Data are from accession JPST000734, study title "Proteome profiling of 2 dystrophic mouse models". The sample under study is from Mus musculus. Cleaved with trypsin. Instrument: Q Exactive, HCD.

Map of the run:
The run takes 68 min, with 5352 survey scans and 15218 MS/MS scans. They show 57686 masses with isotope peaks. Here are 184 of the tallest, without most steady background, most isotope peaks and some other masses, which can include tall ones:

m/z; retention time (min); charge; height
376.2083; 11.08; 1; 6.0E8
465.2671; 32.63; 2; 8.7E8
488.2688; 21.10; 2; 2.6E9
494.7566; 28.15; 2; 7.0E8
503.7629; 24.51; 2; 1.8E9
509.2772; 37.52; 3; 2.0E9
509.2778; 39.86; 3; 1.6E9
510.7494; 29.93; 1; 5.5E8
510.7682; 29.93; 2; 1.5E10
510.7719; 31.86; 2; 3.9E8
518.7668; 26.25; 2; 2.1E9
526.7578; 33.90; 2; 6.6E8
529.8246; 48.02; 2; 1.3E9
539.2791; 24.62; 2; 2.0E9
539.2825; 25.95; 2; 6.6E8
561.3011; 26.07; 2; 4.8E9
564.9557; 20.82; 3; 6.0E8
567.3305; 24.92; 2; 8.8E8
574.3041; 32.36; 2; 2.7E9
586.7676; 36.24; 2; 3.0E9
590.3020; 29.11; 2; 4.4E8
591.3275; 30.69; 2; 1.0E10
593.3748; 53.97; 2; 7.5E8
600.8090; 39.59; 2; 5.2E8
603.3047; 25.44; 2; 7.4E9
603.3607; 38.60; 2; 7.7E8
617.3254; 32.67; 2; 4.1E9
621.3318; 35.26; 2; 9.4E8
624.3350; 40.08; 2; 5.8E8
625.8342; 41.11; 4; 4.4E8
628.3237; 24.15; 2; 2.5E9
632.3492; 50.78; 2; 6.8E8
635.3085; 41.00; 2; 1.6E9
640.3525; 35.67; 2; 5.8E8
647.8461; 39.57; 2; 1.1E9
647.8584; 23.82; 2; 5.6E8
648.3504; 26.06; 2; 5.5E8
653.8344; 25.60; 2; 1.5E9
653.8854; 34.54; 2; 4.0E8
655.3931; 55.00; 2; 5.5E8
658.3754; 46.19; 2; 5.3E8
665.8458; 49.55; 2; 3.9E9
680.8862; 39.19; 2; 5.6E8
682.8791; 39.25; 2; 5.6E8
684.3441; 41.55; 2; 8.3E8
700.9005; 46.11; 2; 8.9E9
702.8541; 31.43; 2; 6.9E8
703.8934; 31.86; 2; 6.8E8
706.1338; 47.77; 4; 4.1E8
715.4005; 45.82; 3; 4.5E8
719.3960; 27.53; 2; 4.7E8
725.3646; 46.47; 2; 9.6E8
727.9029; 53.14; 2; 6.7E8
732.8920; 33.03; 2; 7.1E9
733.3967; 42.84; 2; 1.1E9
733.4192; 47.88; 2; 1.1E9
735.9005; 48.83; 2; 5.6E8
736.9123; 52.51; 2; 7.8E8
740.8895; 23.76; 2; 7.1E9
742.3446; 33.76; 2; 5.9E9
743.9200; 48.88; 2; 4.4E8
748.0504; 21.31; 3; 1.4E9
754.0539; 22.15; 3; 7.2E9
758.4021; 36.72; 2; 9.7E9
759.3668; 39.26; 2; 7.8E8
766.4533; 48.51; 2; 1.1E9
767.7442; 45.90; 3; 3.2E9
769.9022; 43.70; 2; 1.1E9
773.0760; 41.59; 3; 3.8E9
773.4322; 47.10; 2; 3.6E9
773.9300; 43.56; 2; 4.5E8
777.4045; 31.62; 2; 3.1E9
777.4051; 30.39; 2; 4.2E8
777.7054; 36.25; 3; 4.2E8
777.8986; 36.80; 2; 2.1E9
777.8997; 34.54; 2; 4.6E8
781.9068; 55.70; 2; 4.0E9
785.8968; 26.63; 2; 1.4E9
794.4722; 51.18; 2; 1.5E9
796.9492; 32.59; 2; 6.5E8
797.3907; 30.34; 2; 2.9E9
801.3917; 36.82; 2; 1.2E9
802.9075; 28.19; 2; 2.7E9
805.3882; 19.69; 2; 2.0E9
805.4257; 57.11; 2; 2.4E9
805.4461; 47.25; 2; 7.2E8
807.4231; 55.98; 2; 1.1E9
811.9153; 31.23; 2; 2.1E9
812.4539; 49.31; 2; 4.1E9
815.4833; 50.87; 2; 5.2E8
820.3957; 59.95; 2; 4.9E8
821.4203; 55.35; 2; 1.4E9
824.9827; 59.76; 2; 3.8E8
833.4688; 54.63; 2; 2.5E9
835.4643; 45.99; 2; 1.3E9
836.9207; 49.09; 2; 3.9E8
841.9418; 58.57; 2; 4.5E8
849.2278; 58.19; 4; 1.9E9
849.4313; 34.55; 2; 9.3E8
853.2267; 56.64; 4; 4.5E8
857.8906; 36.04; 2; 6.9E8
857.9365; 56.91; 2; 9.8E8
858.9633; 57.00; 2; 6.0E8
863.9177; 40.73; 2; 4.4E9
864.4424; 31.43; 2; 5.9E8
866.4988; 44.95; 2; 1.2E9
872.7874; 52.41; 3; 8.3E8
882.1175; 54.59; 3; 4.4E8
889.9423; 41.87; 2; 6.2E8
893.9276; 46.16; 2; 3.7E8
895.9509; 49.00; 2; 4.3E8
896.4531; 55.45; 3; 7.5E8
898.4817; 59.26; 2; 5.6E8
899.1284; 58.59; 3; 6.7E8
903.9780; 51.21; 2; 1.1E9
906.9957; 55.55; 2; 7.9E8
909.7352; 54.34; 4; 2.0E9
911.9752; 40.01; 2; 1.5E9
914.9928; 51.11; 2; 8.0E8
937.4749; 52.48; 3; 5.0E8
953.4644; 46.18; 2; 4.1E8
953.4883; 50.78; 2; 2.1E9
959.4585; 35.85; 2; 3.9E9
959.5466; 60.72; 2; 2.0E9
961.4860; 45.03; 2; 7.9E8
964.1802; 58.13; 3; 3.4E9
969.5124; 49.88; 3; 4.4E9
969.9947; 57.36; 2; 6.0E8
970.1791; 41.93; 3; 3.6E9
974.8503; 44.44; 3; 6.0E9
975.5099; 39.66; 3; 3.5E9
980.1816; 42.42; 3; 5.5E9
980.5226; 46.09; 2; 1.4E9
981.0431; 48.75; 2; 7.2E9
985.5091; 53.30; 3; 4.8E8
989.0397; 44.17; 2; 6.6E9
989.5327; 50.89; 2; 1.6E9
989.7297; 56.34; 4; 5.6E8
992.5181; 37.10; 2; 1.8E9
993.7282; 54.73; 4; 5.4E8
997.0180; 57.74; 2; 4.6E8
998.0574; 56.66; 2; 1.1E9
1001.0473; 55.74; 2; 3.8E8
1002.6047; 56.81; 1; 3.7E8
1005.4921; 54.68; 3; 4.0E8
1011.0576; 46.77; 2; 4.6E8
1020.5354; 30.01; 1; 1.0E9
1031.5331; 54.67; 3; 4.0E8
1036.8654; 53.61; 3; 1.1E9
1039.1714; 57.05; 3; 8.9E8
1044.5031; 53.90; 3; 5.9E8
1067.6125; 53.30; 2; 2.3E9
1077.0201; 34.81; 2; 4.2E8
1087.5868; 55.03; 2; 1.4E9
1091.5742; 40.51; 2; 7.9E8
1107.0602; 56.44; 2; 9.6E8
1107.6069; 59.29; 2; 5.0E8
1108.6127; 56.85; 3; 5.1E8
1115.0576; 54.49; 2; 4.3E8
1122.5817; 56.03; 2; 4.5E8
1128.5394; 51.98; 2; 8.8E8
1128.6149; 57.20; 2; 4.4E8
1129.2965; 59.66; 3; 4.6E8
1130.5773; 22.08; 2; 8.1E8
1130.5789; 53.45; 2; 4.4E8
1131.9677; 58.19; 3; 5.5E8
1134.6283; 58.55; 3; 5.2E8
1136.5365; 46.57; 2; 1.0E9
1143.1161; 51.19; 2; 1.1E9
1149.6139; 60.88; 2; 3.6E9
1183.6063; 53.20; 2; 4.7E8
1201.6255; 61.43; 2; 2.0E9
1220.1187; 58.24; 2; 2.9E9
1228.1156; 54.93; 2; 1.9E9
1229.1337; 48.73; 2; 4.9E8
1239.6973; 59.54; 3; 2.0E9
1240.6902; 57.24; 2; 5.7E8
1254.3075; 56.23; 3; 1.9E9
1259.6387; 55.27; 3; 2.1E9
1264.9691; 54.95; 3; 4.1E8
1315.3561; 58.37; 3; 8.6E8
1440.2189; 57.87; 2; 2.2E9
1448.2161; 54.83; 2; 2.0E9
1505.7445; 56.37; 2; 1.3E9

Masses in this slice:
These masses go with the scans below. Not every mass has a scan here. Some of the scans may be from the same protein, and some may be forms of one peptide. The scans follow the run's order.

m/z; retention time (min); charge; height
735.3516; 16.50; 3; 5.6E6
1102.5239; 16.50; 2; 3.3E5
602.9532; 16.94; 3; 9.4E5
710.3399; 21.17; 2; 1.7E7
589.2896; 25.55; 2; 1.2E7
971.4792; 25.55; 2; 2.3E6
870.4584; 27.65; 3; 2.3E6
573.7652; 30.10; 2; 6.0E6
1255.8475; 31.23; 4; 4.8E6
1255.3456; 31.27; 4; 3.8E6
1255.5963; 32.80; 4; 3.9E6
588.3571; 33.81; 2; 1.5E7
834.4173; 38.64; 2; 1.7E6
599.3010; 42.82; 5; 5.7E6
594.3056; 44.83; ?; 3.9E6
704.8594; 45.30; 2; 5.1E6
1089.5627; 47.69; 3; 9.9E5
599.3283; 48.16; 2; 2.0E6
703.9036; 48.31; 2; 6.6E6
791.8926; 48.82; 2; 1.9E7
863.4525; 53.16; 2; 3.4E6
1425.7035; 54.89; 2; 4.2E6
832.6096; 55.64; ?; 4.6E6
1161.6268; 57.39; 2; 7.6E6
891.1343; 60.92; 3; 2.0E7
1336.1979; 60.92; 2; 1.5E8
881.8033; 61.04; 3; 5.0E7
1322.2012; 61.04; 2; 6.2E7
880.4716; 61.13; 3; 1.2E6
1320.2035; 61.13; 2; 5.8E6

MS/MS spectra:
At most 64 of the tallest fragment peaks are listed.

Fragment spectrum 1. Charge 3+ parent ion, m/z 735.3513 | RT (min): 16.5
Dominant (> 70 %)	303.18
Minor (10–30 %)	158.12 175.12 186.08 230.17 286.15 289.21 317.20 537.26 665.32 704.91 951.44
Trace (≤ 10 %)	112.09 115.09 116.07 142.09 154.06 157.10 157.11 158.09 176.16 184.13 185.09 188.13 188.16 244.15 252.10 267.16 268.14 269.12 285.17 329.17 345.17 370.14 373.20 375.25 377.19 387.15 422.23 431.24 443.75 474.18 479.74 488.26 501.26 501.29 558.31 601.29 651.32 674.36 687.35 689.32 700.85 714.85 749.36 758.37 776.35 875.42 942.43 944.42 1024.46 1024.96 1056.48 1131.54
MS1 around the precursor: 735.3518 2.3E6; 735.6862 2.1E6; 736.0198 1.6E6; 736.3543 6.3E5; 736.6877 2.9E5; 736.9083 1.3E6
Ions assigned: imm(R-NH3) 112.09 | PS-CO internal 157.10 | y1-H2O 157.11 | y1-NH3 158.09 | y1 175.12 | PS internal 185.09 | intact tag 230.17 | y2-H2O 285.17 | y2-NH3 286.15 | a1 289.21 | y2 303.18 | b1 317.20 | y6^2 345.17 | PSSD internal 387.15 | b6^2 422.23 | b7^2 479.74 | b3 501.29 | b8^2 537.26 | b4 558.31 | b10^2 601.29 | b11^2 665.32 | b5 687.35 | y6 689.32 | b12^2 714.85 | b13-H2O^2 749.36 | b13^2 758.37 | y7 776.35 | y8 875.42 | b17-H2O^2 942.43 | y18^2 944.42 | b17^2 951.44 | b8-NH3 1056.48 | y11 1131.54
Best hit: [+229.1629]-SPSGERDDAGQVSPSSDQR
Confidence in the match: 99%

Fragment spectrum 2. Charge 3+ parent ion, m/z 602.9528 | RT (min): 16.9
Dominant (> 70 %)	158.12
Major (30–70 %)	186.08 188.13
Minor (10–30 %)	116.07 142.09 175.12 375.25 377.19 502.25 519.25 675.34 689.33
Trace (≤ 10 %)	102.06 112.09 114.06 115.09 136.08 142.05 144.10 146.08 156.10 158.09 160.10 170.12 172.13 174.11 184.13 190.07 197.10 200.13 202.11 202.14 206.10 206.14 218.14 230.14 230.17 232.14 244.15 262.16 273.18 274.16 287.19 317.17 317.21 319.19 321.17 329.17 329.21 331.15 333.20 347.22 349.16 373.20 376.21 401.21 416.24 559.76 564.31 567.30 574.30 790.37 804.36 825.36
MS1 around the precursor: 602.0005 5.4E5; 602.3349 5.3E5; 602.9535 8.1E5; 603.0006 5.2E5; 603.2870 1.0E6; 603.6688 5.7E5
Ions assigned: imm(E) 102.06 | imm(R-NH3) 112.09 | y1-NH3 158.09 | y1 175.12 | intact tag 230.17 | y2 232.14 | b1 287.19 | y7-H2O^2 329.17 | b2 416.24 | y10^2 502.25 | y5 519.25 | y11^2 559.76 | b4 574.30 | y7 675.34 | b5 689.33 | y8 790.37 | b6 804.36
Best hit: [+229.1629]-GETGDDGRDGVGSE[+14.0157]GR
Confidence in the match: 85%

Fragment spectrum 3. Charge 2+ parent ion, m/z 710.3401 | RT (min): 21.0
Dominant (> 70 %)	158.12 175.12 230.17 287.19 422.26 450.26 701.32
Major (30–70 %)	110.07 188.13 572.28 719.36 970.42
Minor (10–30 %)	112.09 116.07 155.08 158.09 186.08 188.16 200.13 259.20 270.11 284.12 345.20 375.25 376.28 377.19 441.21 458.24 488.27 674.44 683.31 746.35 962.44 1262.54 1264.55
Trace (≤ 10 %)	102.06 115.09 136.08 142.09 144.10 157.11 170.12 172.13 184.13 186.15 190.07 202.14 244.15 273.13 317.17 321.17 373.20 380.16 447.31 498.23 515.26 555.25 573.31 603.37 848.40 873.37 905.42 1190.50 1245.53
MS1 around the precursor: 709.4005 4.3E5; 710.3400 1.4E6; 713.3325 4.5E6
Ions assigned: imm(E) 102.06 | imm(R-NH3) 112.09 | imm(Y) 136.08 | PG internal 155.08 | y1-H2O 157.11 | y1-NH3 158.09 | y1 175.12 | intact tag 230.17 | a1 259.20 | PGD internal 270.11 | PGE internal 284.12 | b1 287.19 | a2 422.26 | y4-NH3 441.21 | b2 450.26 | y4 458.24 | y5-NH3 498.23 | y5 515.26 | y6-NH3 555.25 | y6 572.28 | y7-H2O 683.31 | y7 701.32 | b5 719.36 | b6 848.40 | y9 873.37 | b7 905.42 | b8 962.44 | y10 970.42
Best hit: [+229.1629]-GYPGDEGGPGER
Confidence in the match: 99%

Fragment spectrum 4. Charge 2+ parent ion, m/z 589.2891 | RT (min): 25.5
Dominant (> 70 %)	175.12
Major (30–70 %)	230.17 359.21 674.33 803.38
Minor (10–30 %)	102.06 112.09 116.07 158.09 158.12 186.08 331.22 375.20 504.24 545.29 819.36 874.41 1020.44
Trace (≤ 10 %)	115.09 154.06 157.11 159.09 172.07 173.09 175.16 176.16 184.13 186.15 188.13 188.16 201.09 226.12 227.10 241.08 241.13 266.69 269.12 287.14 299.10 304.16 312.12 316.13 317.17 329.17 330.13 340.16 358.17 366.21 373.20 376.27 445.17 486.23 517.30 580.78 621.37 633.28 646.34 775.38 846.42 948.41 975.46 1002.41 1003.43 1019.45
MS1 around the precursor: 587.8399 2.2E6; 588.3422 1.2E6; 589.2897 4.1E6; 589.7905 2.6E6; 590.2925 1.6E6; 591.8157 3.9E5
Ions assigned: imm(E) 102.06 | imm(R-NH3) 112.09 | y1-H2O 157.11 | y1-NH3 158.09 | imm(W) 159.09 | EA-CO internal 173.09 | y1 175.12 | EA internal 201.09 | intact tag 230.17 | y2-NH3 287.14 | y2 304.16 | EEA-H2O internal 312.12 | WE internal 316.13 | EEA internal 330.13 | a1 331.22 | y3-NH3 358.17 | b1 359.21 | y3 375.20 | WEE internal 445.17 | y4-H2O 486.23 | y4 504.24 | a2 517.30 | b2 545.29 | y5 633.28 | a3 646.34 | b3 674.33 | a4 775.38 | b4 803.38 | y6 819.36 | a5 846.42 | b5 874.41
Best hit: [+229.1629]-EWEEAER
Confidence in the match: 99%

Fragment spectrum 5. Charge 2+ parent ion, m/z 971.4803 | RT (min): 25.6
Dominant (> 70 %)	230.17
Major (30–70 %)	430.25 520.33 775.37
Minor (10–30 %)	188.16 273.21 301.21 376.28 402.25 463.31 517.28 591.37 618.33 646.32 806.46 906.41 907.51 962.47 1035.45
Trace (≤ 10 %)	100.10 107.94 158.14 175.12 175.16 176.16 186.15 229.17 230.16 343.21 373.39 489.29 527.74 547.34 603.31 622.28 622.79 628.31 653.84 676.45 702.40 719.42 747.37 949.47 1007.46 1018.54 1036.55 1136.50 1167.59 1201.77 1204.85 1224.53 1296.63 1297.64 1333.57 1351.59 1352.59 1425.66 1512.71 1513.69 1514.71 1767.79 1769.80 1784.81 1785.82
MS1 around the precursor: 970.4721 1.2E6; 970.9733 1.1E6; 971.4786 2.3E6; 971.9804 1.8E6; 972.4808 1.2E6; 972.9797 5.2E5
Ions assigned: intact tag 230.17 | a1 273.21 | b1 301.21 | y1 376.28 | a2 402.25 | b2 430.25 | y2 463.31 | a3 489.29 | b3 517.28 | y3 520.33 | y4 591.37 | a4 618.33 | b4-H2O 628.31 | b4 646.32 | y5-NH3 702.40 | y5 719.42 | a5 747.37 | b5 775.37 | y6 806.46 | b6 906.41 | y7 907.51 | p-H2O^2 962.47 | a7 1007.46 | y8-H2O 1018.54 | b7 1035.45 | y8 1036.55 | b8 1136.50 | y9 1167.59 | y10 1296.63 | y10+i 1297.64 | b10-H2O 1333.57 | b10 1351.59 | b10+i 1352.59 | y12 1512.71
Best hit: [+229.1629]-AESEEMETSQAGSK[+229.1629]
Confidence in the match: 99%

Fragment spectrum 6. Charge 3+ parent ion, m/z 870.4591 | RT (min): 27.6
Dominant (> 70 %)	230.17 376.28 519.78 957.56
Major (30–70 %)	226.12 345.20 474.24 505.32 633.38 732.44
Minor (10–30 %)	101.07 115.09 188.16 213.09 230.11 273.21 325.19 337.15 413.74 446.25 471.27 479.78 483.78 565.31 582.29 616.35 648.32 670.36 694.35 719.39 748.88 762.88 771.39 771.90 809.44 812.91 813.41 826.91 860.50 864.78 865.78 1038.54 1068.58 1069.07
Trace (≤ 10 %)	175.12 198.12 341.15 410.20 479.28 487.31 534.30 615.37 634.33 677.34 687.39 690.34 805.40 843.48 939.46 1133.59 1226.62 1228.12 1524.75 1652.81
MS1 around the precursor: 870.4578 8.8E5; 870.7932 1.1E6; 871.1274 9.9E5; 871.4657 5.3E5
Ions assigned: imm(Q) 101.07 | QP-CO internal 198.12 | PD internal 213.09 | QP internal 226.12 | TQ internal 230.11 | intact tag 230.17 | PQV internal 325.19 | PDQ internal 341.15 | b1 345.20 | y1 376.28 | b5^2 413.74 | a2 446.25 | b2 474.24 | y6^2 479.28 | y2-H2O 487.31 | y2 505.32 | b7^2 519.78 | PVRPD internal 565.31 | PQVQE internal 582.29 | y3-H2O 615.37 | y3-NH3 616.35 | y3 633.38 | b9^2 648.32 | b4 670.36 | y4 732.44 | b11^2 762.88 | b5-NH3 809.44 | b12^2 826.91 | y5-NH3 843.48 | y5 860.50 | p-NH3^3 864.78 | b14^2 939.46 | y6 957.56 | b7 1038.54 | b11 1524.75 | b12 1652.81
Best hit: [+229.1629]-DEPVRPDQETQQPQVQEK[+229.1629]
Confidence in the match: 99%

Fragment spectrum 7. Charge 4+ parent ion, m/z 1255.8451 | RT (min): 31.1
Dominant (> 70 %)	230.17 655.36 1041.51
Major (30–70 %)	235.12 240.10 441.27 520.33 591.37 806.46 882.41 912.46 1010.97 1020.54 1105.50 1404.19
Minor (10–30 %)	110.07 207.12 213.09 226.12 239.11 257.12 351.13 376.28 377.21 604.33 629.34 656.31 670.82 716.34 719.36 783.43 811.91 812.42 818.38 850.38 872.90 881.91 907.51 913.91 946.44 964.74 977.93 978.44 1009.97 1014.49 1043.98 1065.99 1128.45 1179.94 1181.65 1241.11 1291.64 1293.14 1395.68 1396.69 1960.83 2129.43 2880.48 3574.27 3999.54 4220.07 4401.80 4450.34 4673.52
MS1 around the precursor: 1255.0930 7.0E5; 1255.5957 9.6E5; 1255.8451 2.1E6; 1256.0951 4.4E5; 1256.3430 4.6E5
Ions assigned: imm(H) 110.07 | intact tag 230.17 | QAG internal 257.12 | y1 376.28 | b1 377.21 | b2-CH4SO 441.27 | y3 520.33 | y4 591.37 | b3 604.33 | b4-CH4SO 655.36 | b4 719.36 | y6 806.46 | y7 907.51 | b6-CH4SO 912.46 | b13^2 913.91 | b14^2 977.93 | b14^2+i 978.44 | b7-CH4SO 1041.51 | b7 1105.50 | y19^2 1241.11 | y20^2 1291.64 | y22-NH3^2 1395.68 | y22^2 1404.19
Best hit: [+229.1629]-M[+15.9949]QVDQEEPHTEEQQQQPQTPAENK[+229.1629]AESEEMETSQAGSK[+229.1629] as its M+3 isotope
Confidence in the match: 70%
Alternatives: [+229.1629]-M[+15.9949]QVDQEEPHTEEQQQQ[+0.9840]PQTPAENK[+229.1629]AESEEMETSQAGSK[+229.1629] as its M+2 isotope [5%]; [+229.1629]-M[+15.9949]QVDQEEPHTEEQQ[+0.9840]QQPQTPAENK[+229.1629]AESEEMETSQAGSK[+229.1629] as its M+2 isotope [5%]
The extra dalton could be deamidation or an isotope peak.

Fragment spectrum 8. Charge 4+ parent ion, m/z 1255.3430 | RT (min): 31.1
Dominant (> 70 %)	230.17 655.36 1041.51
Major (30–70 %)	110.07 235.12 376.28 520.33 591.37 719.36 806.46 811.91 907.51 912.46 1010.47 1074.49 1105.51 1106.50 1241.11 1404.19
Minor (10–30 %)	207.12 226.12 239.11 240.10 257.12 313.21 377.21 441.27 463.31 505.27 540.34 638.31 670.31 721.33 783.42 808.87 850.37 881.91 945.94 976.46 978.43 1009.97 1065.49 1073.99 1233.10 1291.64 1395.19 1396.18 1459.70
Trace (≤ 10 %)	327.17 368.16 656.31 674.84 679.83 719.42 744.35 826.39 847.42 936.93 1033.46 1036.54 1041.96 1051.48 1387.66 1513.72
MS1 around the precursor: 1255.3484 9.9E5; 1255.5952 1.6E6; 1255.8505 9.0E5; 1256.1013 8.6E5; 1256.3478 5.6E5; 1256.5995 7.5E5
Ions assigned: imm(H) 110.07 | PH-CO internal 207.12 | PQ internal 226.12 | intact tag 230.17 | PH internal 235.12 | HT internal 239.11 | QQ internal 257.12 | PQT internal 327.17 | HTE internal 368.16 | y1 376.28 | b1 377.21 | b2-CH4SO 441.27 | y2 463.31 | b2 505.27 | y3 520.33 | b3-CH4SO 540.34 | y4 591.37 | b4-CH4SO 655.36 | b9^2 670.31 | b4 719.36 | y5 719.42 | b5-CH4SO 783.42 | y6 806.46 | b5 847.42 | y7 907.51 | b6-CH4SO 912.46 | b6 976.46 | b15-NH3^2 1033.46 | y8 1036.54 | b7-CH4SO 1041.51 | b15^2 1041.96 | b7 1105.51 | b16^2 1106.50 | y19^2 1241.11 | y20^2 1291.64 | y22-H2O^2 1395.19 | y22^2 1404.19 | y23-H2O^2 1459.70
Best hit: [+229.1629]-M[+15.9949]QVDQEEPHTEEQQQQ[+0.9840]PQTPAENK[+229.1629]AESEEMETSQAGSK[+229.1629]
Confidence in the match: 25%
Alternatives: [+229.1629]-M[+15.9949]QVDQEEPHTEEQQ[+0.9840]QQPQTPAENK[+229.1629]AESEEMETSQAGSK[+229.1629] [25%]; [+229.1629]-M[+15.9949]QVDQEEPHTEEQ[+0.9840]QQQPQTPAENK[+229.1629]AESEEMETSQAGSK[+229.1629] [20%]; [+229.1629]-M[+15.9949]QVDQEEPHTEEQQQQPQTPAENK[+229.1629]AESEEMETSQAGSK[+229.1629] as its M+1 isotope [15%]
The extra dalton could be deamidation or an isotope peak.

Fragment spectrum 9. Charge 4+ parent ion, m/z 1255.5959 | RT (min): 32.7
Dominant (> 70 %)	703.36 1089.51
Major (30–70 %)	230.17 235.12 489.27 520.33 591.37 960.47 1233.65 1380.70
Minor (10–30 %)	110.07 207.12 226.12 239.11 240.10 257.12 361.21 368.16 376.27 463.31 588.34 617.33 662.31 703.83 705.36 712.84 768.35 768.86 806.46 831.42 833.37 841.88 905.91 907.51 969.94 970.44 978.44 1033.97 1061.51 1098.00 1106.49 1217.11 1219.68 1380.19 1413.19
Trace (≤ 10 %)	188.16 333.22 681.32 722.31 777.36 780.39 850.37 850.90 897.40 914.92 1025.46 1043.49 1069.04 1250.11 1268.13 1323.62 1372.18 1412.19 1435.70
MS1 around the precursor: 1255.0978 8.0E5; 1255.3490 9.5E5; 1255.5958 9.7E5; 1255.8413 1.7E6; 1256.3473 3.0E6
Ions assigned: imm(H) 110.07 | PH-CO internal 207.12 | QP internal 226.12 | intact tag 230.17 | PH internal 235.12 | HT internal 239.11 | QQ internal 257.12 | a1 333.22 | b1 361.21 | HTE internal 368.16 | y1 376.27 | y2 463.31 | b2 489.27 | y3 520.33 | b3 588.34 | y4 591.37 | b9^2 662.31 | b4 703.36 | b10-H2O^2 703.83 | b10^2 712.84 | PHTEEQ internal 722.31 | b11-H2O^2 768.35 | b11-H2O^2+i 768.86 | b11^2 777.36 | y6 806.46 | b5 831.42 | b12-NH3^2 833.37 | b12^2 841.88 | b13-NH3^2 897.40 | b13^2 905.91 | y7 907.51 | b6 960.47 | b14^2 969.94 | b14^2+i 970.44 | b15-NH3^2 1025.46 | b15^2 1033.97 | a7 1061.51 | b7 1089.51 | b16^2 1098.00 | b9 1323.62 | y22-CH4SO^2 1380.19 | y22-CH4SO^2+i 1380.70 | y22^2 1412.19
Best hit: [+229.1629]-MQVDQEEPHTEEQQQQPQTPAENK[+229.1629]AESEEM[+15.9949]ETSQAGSK[+229.1629] as its M+2 isotope
Confidence in the match: 80%
Alternatives: [+229.1629]-MQVDQEEPHTEEQQQQP[+15.9949]QTPAENK[+229.1629]AESEEMETSQAGSK[+229.1629] as its M+2 isotope [10%]; [+229.1629]-MQVDQEEPHTEEQQQQPQTP[+15.9949]AENK[+229.1629]AESEEMETSQAGSK[+229.1629] as its M+2 isotope [10%]
These differ only in where the modification sits.

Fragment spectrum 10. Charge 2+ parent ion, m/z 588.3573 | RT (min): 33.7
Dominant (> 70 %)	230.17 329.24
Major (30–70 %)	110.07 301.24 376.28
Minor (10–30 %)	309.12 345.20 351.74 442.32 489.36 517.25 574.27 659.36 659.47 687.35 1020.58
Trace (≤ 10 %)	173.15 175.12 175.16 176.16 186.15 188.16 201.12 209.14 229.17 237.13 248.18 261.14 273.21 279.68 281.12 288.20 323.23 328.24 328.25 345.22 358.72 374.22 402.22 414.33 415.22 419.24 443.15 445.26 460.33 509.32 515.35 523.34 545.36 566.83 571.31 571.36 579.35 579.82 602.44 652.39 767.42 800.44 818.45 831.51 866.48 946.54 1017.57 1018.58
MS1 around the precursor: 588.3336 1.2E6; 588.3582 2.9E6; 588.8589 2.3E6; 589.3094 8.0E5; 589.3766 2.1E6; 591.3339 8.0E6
Ions assigned: intact tag 230.17 | b1 345.20 | a2 374.22 | y1 376.28 | b2 402.22 | y2 489.36 | b3 517.25 | b4 574.27 | p-H2O^2 579.35 | y3 602.44 | a5 659.36 | y4 659.47 | b5 687.35 | b6 800.44 | y6 831.51
Best hit: [+229.1629]-DGDGIIK[+229.1629]
Confidence in the match: 99%

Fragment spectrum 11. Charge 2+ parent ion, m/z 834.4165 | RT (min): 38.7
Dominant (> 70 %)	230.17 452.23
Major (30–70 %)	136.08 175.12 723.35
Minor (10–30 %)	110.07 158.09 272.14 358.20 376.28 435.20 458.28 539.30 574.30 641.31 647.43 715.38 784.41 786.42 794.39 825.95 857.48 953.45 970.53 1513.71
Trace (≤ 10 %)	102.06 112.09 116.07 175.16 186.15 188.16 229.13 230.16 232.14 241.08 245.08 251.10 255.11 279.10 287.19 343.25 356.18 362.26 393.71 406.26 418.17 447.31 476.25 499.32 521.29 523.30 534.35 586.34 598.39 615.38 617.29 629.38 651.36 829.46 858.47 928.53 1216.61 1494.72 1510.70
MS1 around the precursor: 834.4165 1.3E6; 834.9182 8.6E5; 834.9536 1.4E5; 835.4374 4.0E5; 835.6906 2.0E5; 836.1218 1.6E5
Ions assigned: imm(E) 102.06 | imm(R-NH3) 112.09 | imm(Y) 136.08 | y1-NH3 158.09 | y1 175.12 | intact tag 230.17 | y2-NH3 272.14 | y3-NH3 435.20 | y3 452.23 | b1 458.28 | b2 586.34 | b3 715.38 | b4 786.42 | y8 953.45 | b6 970.53 | b8 1216.61
Best hit: [+229.1629]-K[+100.0160]QEAAIMDYNR
Confidence in the match: 90%

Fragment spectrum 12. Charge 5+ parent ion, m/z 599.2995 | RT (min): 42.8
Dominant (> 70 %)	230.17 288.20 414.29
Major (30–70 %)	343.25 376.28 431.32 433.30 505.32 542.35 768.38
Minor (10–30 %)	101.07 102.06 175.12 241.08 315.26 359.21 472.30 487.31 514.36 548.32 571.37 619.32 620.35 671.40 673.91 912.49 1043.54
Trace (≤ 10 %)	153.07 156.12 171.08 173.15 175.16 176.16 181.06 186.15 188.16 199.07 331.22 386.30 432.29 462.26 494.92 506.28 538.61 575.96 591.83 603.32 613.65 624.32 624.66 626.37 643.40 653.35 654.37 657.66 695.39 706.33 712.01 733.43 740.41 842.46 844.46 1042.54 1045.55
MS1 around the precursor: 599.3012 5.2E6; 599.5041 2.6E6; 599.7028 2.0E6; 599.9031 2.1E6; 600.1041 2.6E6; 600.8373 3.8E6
Ions assigned: no ion series assigned
Best hit: unidentified

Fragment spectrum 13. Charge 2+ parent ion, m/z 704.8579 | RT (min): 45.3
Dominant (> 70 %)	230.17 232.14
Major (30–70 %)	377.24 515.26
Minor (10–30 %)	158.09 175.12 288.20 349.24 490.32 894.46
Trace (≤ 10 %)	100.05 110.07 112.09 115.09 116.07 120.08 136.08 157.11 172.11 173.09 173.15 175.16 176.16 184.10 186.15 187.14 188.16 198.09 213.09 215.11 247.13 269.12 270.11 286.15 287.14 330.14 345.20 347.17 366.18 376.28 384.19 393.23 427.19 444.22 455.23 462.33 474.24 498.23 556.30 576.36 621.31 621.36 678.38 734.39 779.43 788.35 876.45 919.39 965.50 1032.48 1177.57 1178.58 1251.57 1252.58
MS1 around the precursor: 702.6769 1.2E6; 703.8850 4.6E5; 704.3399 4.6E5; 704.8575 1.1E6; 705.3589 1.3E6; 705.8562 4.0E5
Ions assigned: imm(R-NH3) 112.09 | imm(F) 120.08 | y1-H2O 157.11 | y1-NH3 158.09 | y1 175.12 | PD internal 213.09 | y2-NH3 215.11 | intact tag 230.17 | y2 232.14 | PDG internal 270.11 | y3-NH3 330.14 | y3 347.17 | a1 349.24 | b1 377.24 | y4-NH3 427.19 | y4 444.22 | a2 462.33 | b2 490.32 | y5-NH3 498.23 | y5 515.26 | b3 621.36 | b4 678.38 | b5 779.43 | y8 788.35 | b6-H2O 876.45 | b6 894.46 | y9 919.39 | b7 965.50 | y10 1032.48 | b9 1177.57 | b9+i 1178.58
Best hit: [+229.1629]-FLMGTDAPDGR
Confidence in the match: 99%

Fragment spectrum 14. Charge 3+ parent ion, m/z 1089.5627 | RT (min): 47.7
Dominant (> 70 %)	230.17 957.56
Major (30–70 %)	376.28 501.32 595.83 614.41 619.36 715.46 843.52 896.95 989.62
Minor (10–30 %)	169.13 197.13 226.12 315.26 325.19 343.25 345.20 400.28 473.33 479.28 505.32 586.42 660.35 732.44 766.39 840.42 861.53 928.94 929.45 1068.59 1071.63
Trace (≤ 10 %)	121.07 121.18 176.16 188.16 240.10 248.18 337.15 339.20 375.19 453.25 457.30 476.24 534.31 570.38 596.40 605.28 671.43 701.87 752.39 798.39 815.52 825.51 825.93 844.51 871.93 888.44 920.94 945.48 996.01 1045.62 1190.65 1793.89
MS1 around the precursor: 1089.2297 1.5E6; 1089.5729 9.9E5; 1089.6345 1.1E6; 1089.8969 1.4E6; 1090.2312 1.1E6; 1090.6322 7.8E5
Ions assigned: intact tag 230.17 | PVQ internal 325.19 | PQL internal 339.20 | b1 345.20 | y1 376.28 | PVQQ internal 453.25 | b2 476.24 | y6^2 479.28 | y2 505.32 | y7-H2O^2 534.31 | b6^2 595.83 | b3 605.28 | y3 619.36 | b7^2 660.35 | y4 732.44 | b9^2 798.39 | b10^2 871.93 | b11^2 928.94 | b11^2+i 929.45 | y6 957.56 | y7-NH3 1068.59 | b6 1190.65
Best hit: [+229.1629]-DMEK[+229.1629]LDEM[+15.9949]EFNPVQQPQLNEK[+229.1629] as its M+1 isotope
Confidence in the match: 98%

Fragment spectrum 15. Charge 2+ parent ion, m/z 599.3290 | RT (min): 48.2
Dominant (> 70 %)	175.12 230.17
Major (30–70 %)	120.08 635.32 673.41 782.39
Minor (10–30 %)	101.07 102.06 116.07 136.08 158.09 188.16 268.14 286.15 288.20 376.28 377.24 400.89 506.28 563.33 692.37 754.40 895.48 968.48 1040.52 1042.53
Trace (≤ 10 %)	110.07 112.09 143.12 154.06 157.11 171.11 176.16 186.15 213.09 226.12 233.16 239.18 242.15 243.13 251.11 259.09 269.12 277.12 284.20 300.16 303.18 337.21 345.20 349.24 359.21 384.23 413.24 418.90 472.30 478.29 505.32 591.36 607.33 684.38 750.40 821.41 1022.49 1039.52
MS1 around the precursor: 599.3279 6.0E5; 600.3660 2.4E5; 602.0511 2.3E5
Ions assigned: imm(Q) 101.07 | imm(E) 102.06 | imm(R-NH3) 112.09 | imm(F) 120.08 | y1-H2O 157.11 | y1-NH3 158.09 | y1 175.12 | intact tag 230.17 | LQ internal 242.15 | EE internal 259.09 | EF internal 277.12 | y2-NH3 286.15 | y2 303.18 | a1 349.24 | b1 377.24 | a2 478.29 | b2 506.28 | y4 563.33 | a3 607.33 | b3 635.32 | y5 692.37 | a4 754.40 | b4 782.39 | y6 821.41 | b5 895.48
Best hit: [+229.1629]-FEEFLQR
Confidence in the match: 99%

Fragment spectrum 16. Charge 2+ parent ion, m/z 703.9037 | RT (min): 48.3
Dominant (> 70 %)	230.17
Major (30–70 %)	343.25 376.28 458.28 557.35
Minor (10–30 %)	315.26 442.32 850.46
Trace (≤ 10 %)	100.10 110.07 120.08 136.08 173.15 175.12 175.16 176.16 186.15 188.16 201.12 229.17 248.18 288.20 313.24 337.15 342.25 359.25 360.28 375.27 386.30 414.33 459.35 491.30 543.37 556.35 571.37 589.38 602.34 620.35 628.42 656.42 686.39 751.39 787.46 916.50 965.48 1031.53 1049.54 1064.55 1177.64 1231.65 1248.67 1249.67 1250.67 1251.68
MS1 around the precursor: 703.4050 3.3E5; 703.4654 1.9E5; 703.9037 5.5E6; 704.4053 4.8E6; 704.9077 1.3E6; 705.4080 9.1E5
Ions assigned: intact tag 230.17 | a1 315.26 | b1 343.25 | y1-NH3 359.25 | y1 376.28 | a2 414.33 | b2 442.32 | y2 491.30 | b3 557.35 | y3-H2O 602.34 | y3 620.35 | a4 628.42 | b4 656.42 | y4 751.39 | b5 787.46 | y5 850.46 | b6 916.50 | y6 965.48 | b7 1031.53 | y7 1064.55
Best hit: [+229.1629]-LVDVMEDK[+229.1629]
Confidence in the match: 99%

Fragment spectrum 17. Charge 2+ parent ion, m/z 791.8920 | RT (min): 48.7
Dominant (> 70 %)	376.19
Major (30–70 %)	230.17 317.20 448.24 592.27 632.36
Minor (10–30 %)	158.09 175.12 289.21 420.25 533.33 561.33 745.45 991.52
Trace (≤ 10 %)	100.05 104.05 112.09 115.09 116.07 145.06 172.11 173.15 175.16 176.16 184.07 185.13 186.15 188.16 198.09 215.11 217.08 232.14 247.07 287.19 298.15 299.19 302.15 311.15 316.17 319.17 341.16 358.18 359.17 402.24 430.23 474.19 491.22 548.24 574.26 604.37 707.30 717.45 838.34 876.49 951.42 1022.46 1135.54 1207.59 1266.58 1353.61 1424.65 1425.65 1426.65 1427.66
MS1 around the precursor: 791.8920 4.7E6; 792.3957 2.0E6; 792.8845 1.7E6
Ions assigned: imm(M) 104.05 | imm(R-NH3) 112.09 | GS internal 145.06 | y1-NH3 158.09 | y1 175.12 | IA internal 185.13 | y2-NH3 215.11 | DT internal 217.08 | intact tag 230.17 | y2 232.14 | MD internal 247.07 | a1 289.21 | y3-NH3 302.15 | MIA internal 316.17 | b1 317.20 | y3 319.17 | y4-H2O 358.18 | y4-NH3 359.17 | y4 376.19 | a2 420.25 | b2-H2O 430.23 | b2 448.24 | y5-NH3 474.19 | y5 491.22 | a3 533.33 | b3 561.33 | y6-H2O 574.26 | y6 592.27 | a4 604.37 | b4 632.36 | y7 707.30 | a5 717.45 | b5 745.45 | y8 838.34 | b6 876.49 | y9 951.42 | b7 991.52 | y10 1022.46 | y11 1135.54 | b9 1207.59 | y12 1266.58
Best hit: [+229.1629]-SMIALMDTDGSGR
Confidence in the match: 99%

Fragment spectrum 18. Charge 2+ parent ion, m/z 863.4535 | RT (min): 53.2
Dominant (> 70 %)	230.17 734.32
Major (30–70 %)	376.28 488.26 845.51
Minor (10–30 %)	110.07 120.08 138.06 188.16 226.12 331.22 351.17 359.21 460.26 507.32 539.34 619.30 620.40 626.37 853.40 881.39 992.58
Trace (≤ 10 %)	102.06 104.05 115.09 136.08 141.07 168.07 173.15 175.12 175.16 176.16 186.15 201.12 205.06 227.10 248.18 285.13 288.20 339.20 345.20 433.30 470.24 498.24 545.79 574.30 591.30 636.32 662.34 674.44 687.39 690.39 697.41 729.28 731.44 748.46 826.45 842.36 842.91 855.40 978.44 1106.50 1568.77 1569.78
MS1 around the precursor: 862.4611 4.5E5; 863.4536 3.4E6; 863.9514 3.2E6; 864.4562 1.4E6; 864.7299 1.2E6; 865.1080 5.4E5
Ions assigned: imm(E) 102.06 | imm(M) 104.05 | imm(F) 120.08 | PQ internal 226.12 | intact tag 230.17 | a1 331.22 | PQL internal 339.20 | b1 359.21 | y1 376.28 | a2 460.26 | b2-H2O 470.24 | b2 488.26 | y2 507.32 | y7-NH3^2 545.79 | a3 591.30 | b3 619.30 | y3 620.40 | y4-NH3 731.44 | b4 734.32 | y4 748.46 | y5 845.51 | a5 853.40 | b5 881.39 | b6 978.44 | y6 992.58 | b7 1106.50
Best hit: [+229.1629]-EEMDFPQLMK[+229.1629]
Confidence in the match: 99%

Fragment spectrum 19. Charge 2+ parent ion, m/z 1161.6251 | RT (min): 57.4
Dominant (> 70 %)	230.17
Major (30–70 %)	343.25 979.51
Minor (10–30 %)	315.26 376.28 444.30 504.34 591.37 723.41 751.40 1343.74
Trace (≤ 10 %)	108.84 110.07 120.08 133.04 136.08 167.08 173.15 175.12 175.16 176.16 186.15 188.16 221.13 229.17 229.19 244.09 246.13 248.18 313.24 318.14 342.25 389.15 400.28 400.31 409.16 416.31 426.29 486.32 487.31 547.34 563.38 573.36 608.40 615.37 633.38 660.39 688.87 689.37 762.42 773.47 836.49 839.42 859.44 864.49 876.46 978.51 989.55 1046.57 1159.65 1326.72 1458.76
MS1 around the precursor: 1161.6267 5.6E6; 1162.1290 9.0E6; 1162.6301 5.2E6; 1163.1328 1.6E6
Ions assigned: imm(F) 120.08 | imm(C(cam)) 133.04 | intact tag 230.17 | NE internal 244.09 | a1 315.26 | b1 343.25 | y1 376.28 | C[+57.0215]ID internal 389.15 | TFC[+57.0215] internal 409.16 | a2 416.31 | b2-H2O 426.29 | b2 444.30 | y2-H2O 486.32 | y2-NH3 487.31 | y2 504.34 | a3 563.38 | b3-H2O 573.36 | b3 591.37 | y3-H2O 615.37 | y3 633.38 | a4 723.41 | b4 751.40 | y4 762.42 | a5 836.49 | y5-NH3 859.44 | b5 864.49 | y5 876.46 | b6 979.51 | y6 989.55 | y7 1046.57 | y8 1159.65 | y10-NH3 1326.72 | y10 1343.74 | y11 1458.76
Best hit: [+229.1629]-ITFC[+57.0215]IDPSLGLNEEQK[+229.1629]
Confidence in the match: 99%

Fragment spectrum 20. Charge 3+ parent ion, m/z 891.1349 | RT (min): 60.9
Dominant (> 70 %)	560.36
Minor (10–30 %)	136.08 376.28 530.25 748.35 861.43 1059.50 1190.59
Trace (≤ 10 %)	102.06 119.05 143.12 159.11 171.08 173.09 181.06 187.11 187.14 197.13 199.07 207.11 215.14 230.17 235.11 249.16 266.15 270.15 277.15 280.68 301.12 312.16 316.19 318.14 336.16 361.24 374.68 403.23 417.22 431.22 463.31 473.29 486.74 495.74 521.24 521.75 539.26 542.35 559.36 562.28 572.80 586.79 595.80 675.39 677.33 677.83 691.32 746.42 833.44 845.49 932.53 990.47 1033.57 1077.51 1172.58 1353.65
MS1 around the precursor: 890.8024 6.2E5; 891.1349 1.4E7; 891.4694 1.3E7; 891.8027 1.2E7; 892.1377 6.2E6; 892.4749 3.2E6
Ions assigned: imm(E) 102.06 | imm(Y) 136.08 | SV-CO internal 159.11 | AT internal 173.09 | SV internal 187.11 | TL-CO internal 187.14 | TL-H2O internal 197.13 | YA-CO internal 207.11 | TL internal 215.14 | intact tag 230.17 | YA internal 235.11 | LY-CO internal 249.16 | LY internal 277.15 | y3^2 280.68 | TLT internal 316.19 | YAT-H2O internal 318.14 | YAT internal 336.16 | y1 376.28 | y2 463.31 | y3-H2O 542.35 | y3 560.36 | b2 562.28 | y4 675.39 | b3 691.32 | y5 746.42 | b4 748.35 | a5 833.44 | y6 845.49 | b5 861.43 | y7 932.53 | b6 990.47 | y8 1033.57 | b7-H2O 1059.50 | b7 1077.51 | b8-H2O 1172.58 | b8 1190.59 | b9 1353.65
Best hit: [+229.1629]-NW[+31.9898]EGLESLYATLTSVADPSK[+229.1629]
Confidence in the match: 90%

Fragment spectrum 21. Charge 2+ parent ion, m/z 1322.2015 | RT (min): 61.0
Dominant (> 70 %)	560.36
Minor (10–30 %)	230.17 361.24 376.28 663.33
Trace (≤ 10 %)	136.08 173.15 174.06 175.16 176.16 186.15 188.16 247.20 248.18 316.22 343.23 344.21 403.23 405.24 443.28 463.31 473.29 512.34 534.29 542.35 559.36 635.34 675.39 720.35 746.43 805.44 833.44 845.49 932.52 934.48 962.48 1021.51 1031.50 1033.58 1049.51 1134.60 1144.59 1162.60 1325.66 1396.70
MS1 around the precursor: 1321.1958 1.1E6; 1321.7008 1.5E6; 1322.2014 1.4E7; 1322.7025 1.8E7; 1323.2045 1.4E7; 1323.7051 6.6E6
Against scan 20, the neutral mass is about 27.99 Da lighter. The peaks in common include scan 20's y1, y2, y3, y4, y5, y6, y7 and y8. Shifted by that mass: that scan's b2 to 534.29, b3 to 663.33, b4 to 720.35, b5 to 833.44, b6 to 962.48.
Ions assigned: imm(Y) 136.08 | intact tag 230.17 | a1 316.22 | b1 344.21 | y1 376.28 | y2 463.31 | b2 534.29 | y3-H2O 542.35 | y3 560.36 | a3 635.34 | b3 663.33 | y4 675.39 | b4 720.35 | y5 746.43 | a5 805.44 | b5 833.44 | y6 845.49 | y7 932.52 | a6 934.48 | b6 962.48 | a7 1021.51 | b7-H2O 1031.50 | y8 1033.58 | b7 1049.51 | a8 1134.60 | b8-H2O 1144.59 | b8 1162.60 | b9 1325.66 | b10 1396.70
Best hit: [+229.1629]-NW[+3.9949]EGLESLYATLTSVADPSK[+229.1629]
Confidence in the match: 90%

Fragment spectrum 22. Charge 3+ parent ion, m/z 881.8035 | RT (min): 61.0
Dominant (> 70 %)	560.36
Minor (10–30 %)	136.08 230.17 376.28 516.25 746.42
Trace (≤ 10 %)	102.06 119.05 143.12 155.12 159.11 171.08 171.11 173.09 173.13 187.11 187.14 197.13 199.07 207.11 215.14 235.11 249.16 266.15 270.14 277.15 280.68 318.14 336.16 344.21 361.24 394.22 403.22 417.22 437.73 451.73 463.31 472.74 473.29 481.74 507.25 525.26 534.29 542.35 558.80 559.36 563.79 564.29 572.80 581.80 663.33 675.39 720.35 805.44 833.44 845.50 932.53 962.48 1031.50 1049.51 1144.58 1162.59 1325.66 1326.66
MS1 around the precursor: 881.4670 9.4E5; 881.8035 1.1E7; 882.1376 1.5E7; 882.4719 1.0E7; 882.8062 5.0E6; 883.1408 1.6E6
Same neutral mass as scan 21, in a different charge state and at about the same time. Shared peaks include that scan's b9, y1, y2, y3, y4, y5, y6 and y7.
Ions assigned: imm(E) 102.06 | imm(Y) 136.08 | GL-CO internal 143.12 | SV-CO internal 159.11 | GL internal 171.11 | AT internal 173.09 | SV internal 187.11 | TL-CO internal 187.14 | TL-H2O internal 197.13 | YA-CO internal 207.11 | TL internal 215.14 | intact tag 230.17 | YA internal 235.11 | LY-CO internal 249.16 | LY internal 277.15 | y3^2 280.68 | YAT-H2O internal 318.14 | YAT internal 336.16 | b1 344.21 | y1 376.28 | y2 463.31 | b2 534.29 | y3-H2O 542.35 | y3 560.36 | b3 663.33 | y4 675.39 | b4 720.35 | y5 746.42 | a5 805.44 | b5 833.44 | y6 845.50 | y7 932.53 | b6 962.48 | b7-H2O 1031.50 | b7 1049.51 | b8-H2O 1144.58 | b8 1162.59 | b9 1325.66 | b9+i 1326.66
Best hit: [+229.1629]-NW[+3.9949]EGLESLYATLTSVADPSK[+229.1629]
Confidence in the match: 90%

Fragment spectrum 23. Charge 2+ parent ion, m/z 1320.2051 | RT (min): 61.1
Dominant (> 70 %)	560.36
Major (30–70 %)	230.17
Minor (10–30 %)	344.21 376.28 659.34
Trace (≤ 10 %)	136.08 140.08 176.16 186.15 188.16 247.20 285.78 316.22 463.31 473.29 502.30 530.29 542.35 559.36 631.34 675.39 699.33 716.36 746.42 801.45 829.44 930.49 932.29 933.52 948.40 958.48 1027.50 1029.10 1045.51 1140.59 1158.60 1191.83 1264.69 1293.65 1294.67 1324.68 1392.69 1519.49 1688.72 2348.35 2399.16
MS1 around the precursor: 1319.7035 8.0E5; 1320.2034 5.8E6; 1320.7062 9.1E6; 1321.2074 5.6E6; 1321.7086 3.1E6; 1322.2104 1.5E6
Compared with scan 21, the neutral mass is about 3.99 Da lighter. Shared peaks include scan 21's b1, y1, y2, y3, y4 and y5. Shifted by that mass: scan 21's b2 to 530.29, b3 to 659.34, b4 to 716.36, b5 to 829.44, b6 to 958.48.
Ions assigned: imm(Y) 136.08 | intact tag 230.17 | a1 316.22 | b1 344.21 | y1 376.28 | y2 463.31 | a2 502.30 | b2 530.29 | y3-H2O 542.35 | y3 560.36 | a3 631.34 | b3 659.34 | y4 675.39 | b4-NH3 699.33 | b4 716.36 | y5 746.42 | a5 801.45 | b5 829.44 | a6 930.49 | b6 958.48 | b7-H2O 1027.50 | b7 1045.51 | b8-H2O 1140.59 | b8 1158.60 | b10 1392.69
Best hit: [+229.1629]-NWEGLESLYATLTSVADPSK[+229.1629]
Confidence in the match: 99%

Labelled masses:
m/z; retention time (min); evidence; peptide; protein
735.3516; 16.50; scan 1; [+229.1629]-SPSGERDDAGQVSPSSDQR; Synm
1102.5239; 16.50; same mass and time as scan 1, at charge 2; [+229.1629]-SPSGERDDAGQVSPSSDQR; Synm
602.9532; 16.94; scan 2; [+229.1629]-GETGDDGRDGVGSE[+14.0157]GR; Col6a3
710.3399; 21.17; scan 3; [+229.1629]-GYPGDEGGPGER; Col6a3
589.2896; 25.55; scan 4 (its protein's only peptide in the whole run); [+229.1629]-EWEEAER; App (rests on one peptide)
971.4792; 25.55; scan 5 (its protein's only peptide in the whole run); [+229.1629]-AESEEMETSQAGSK[+229.1629]; Hspa4 (rests on one peptide)
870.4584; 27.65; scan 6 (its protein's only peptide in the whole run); [+229.1629]-DEPVRPDQETQQPQVQEK[+229.1629]; Tp53bp1 (rests on one peptide)
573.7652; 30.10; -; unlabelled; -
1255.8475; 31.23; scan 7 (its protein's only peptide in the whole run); [+229.1629]-M[+15.9949]QVDQEEPHTEEQQQQPQTPAENK[+229.1629]AESEEMETSQAGSK[+229.1629] as its M+3 isotope (uncertain); Hspa4 (rests on one peptide)
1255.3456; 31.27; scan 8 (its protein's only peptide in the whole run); [+229.1629]-M[+15.9949]QVDQEEPHTEEQQQQ[+0.9840]PQTPAENK[+229.1629]AESEEMETSQAGSK[+229.1629] (uncertain); Hspa4 (rests on one peptide)
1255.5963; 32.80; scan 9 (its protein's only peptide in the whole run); [+229.1629]-MQVDQEEPHTEEQQQQPQTPAENK[+229.1629]AESEEM[+15.9949]ETSQAGSK[+229.1629] as its M+2 isotope (site uncertain); Hspa4 (rests on one peptide)
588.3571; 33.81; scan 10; [+229.1629]-DGDGIIK[+229.1629]; Capn3
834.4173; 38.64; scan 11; [+229.1629]-K[+100.0160]QEAAIMDYNR; Lamc1
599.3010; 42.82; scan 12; unlabelled; -
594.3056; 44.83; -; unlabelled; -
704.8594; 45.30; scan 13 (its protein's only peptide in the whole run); [+229.1629]-FLMGTDAPDGR; Sumf2 (rests on one peptide)
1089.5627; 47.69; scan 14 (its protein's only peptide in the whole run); [+229.1629]-DMEK[+229.1629]LDEM[+15.9949]EFNPVQQPQLNEK[+229.1629] as its M+1 isotope; Wbp11 (rests on one peptide)
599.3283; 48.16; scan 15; [+229.1629]-FEEFLQR; Ogdh
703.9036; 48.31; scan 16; [+229.1629]-LVDVMEDK[+229.1629]; Ldha
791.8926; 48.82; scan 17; [+229.1629]-SMIALMDTDGSGR; Capn3
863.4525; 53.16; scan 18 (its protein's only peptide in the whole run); [+229.1629]-EEMDFPQLMK[+229.1629]; Eif3d (rests on one peptide)
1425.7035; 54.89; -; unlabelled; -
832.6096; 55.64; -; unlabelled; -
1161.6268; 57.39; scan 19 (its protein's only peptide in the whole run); [+229.1629]-ITFC[+57.0215]IDPSLGLNEEQK[+229.1629]; Acad8 (rests on one peptide)
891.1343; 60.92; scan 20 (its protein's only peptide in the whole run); [+229.1629]-NW[+31.9898]EGLESLYATLTSVADPSK[+229.1629]; Dhrs7c (rests on one peptide)
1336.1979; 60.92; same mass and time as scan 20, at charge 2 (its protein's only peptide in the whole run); [+229.1629]-NW[+31.9898]EGLESLYATLTSVADPSK[+229.1629]; Dhrs7c (rests on one peptide)
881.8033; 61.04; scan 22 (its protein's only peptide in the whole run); [+229.1629]-NW[+3.9949]EGLESLYATLTSVADPSK[+229.1629]; Dhrs7c (rests on one peptide)
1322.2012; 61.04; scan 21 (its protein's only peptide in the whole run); [+229.1629]-NW[+3.9949]EGLESLYATLTSVADPSK[+229.1629]; Dhrs7c (rests on one peptide)
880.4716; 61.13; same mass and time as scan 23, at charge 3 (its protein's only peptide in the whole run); [+229.1629]-NWEGLESLYATLTSVADPSK[+229.1629]; Dhrs7c (rests on one peptide)
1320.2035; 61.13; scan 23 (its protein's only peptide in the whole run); [+229.1629]-NWEGLESLYATLTSVADPSK[+229.1629]; Dhrs7c (rests on one peptide)

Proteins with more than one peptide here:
- Scans 2 and 3: 2 peptides of Collagen alpha-3(VI) chain (Col6a3, E9PWQ3). These scans cover residues 2059-2070 and 2288-2303 of its 3284 residues.
- Scans 5, 7, 8 and 9: 2 peptides of Heat shock 70 kDa protein 4 (Hspa4, Q61316). These scans cover residues 522-559 of its 841 residues.
- Scans 10 and 17: 2 peptides of Calpain-3 (Capn3, Q64691). These scans cover residues 699-711 and 802-808 of its 821 residues.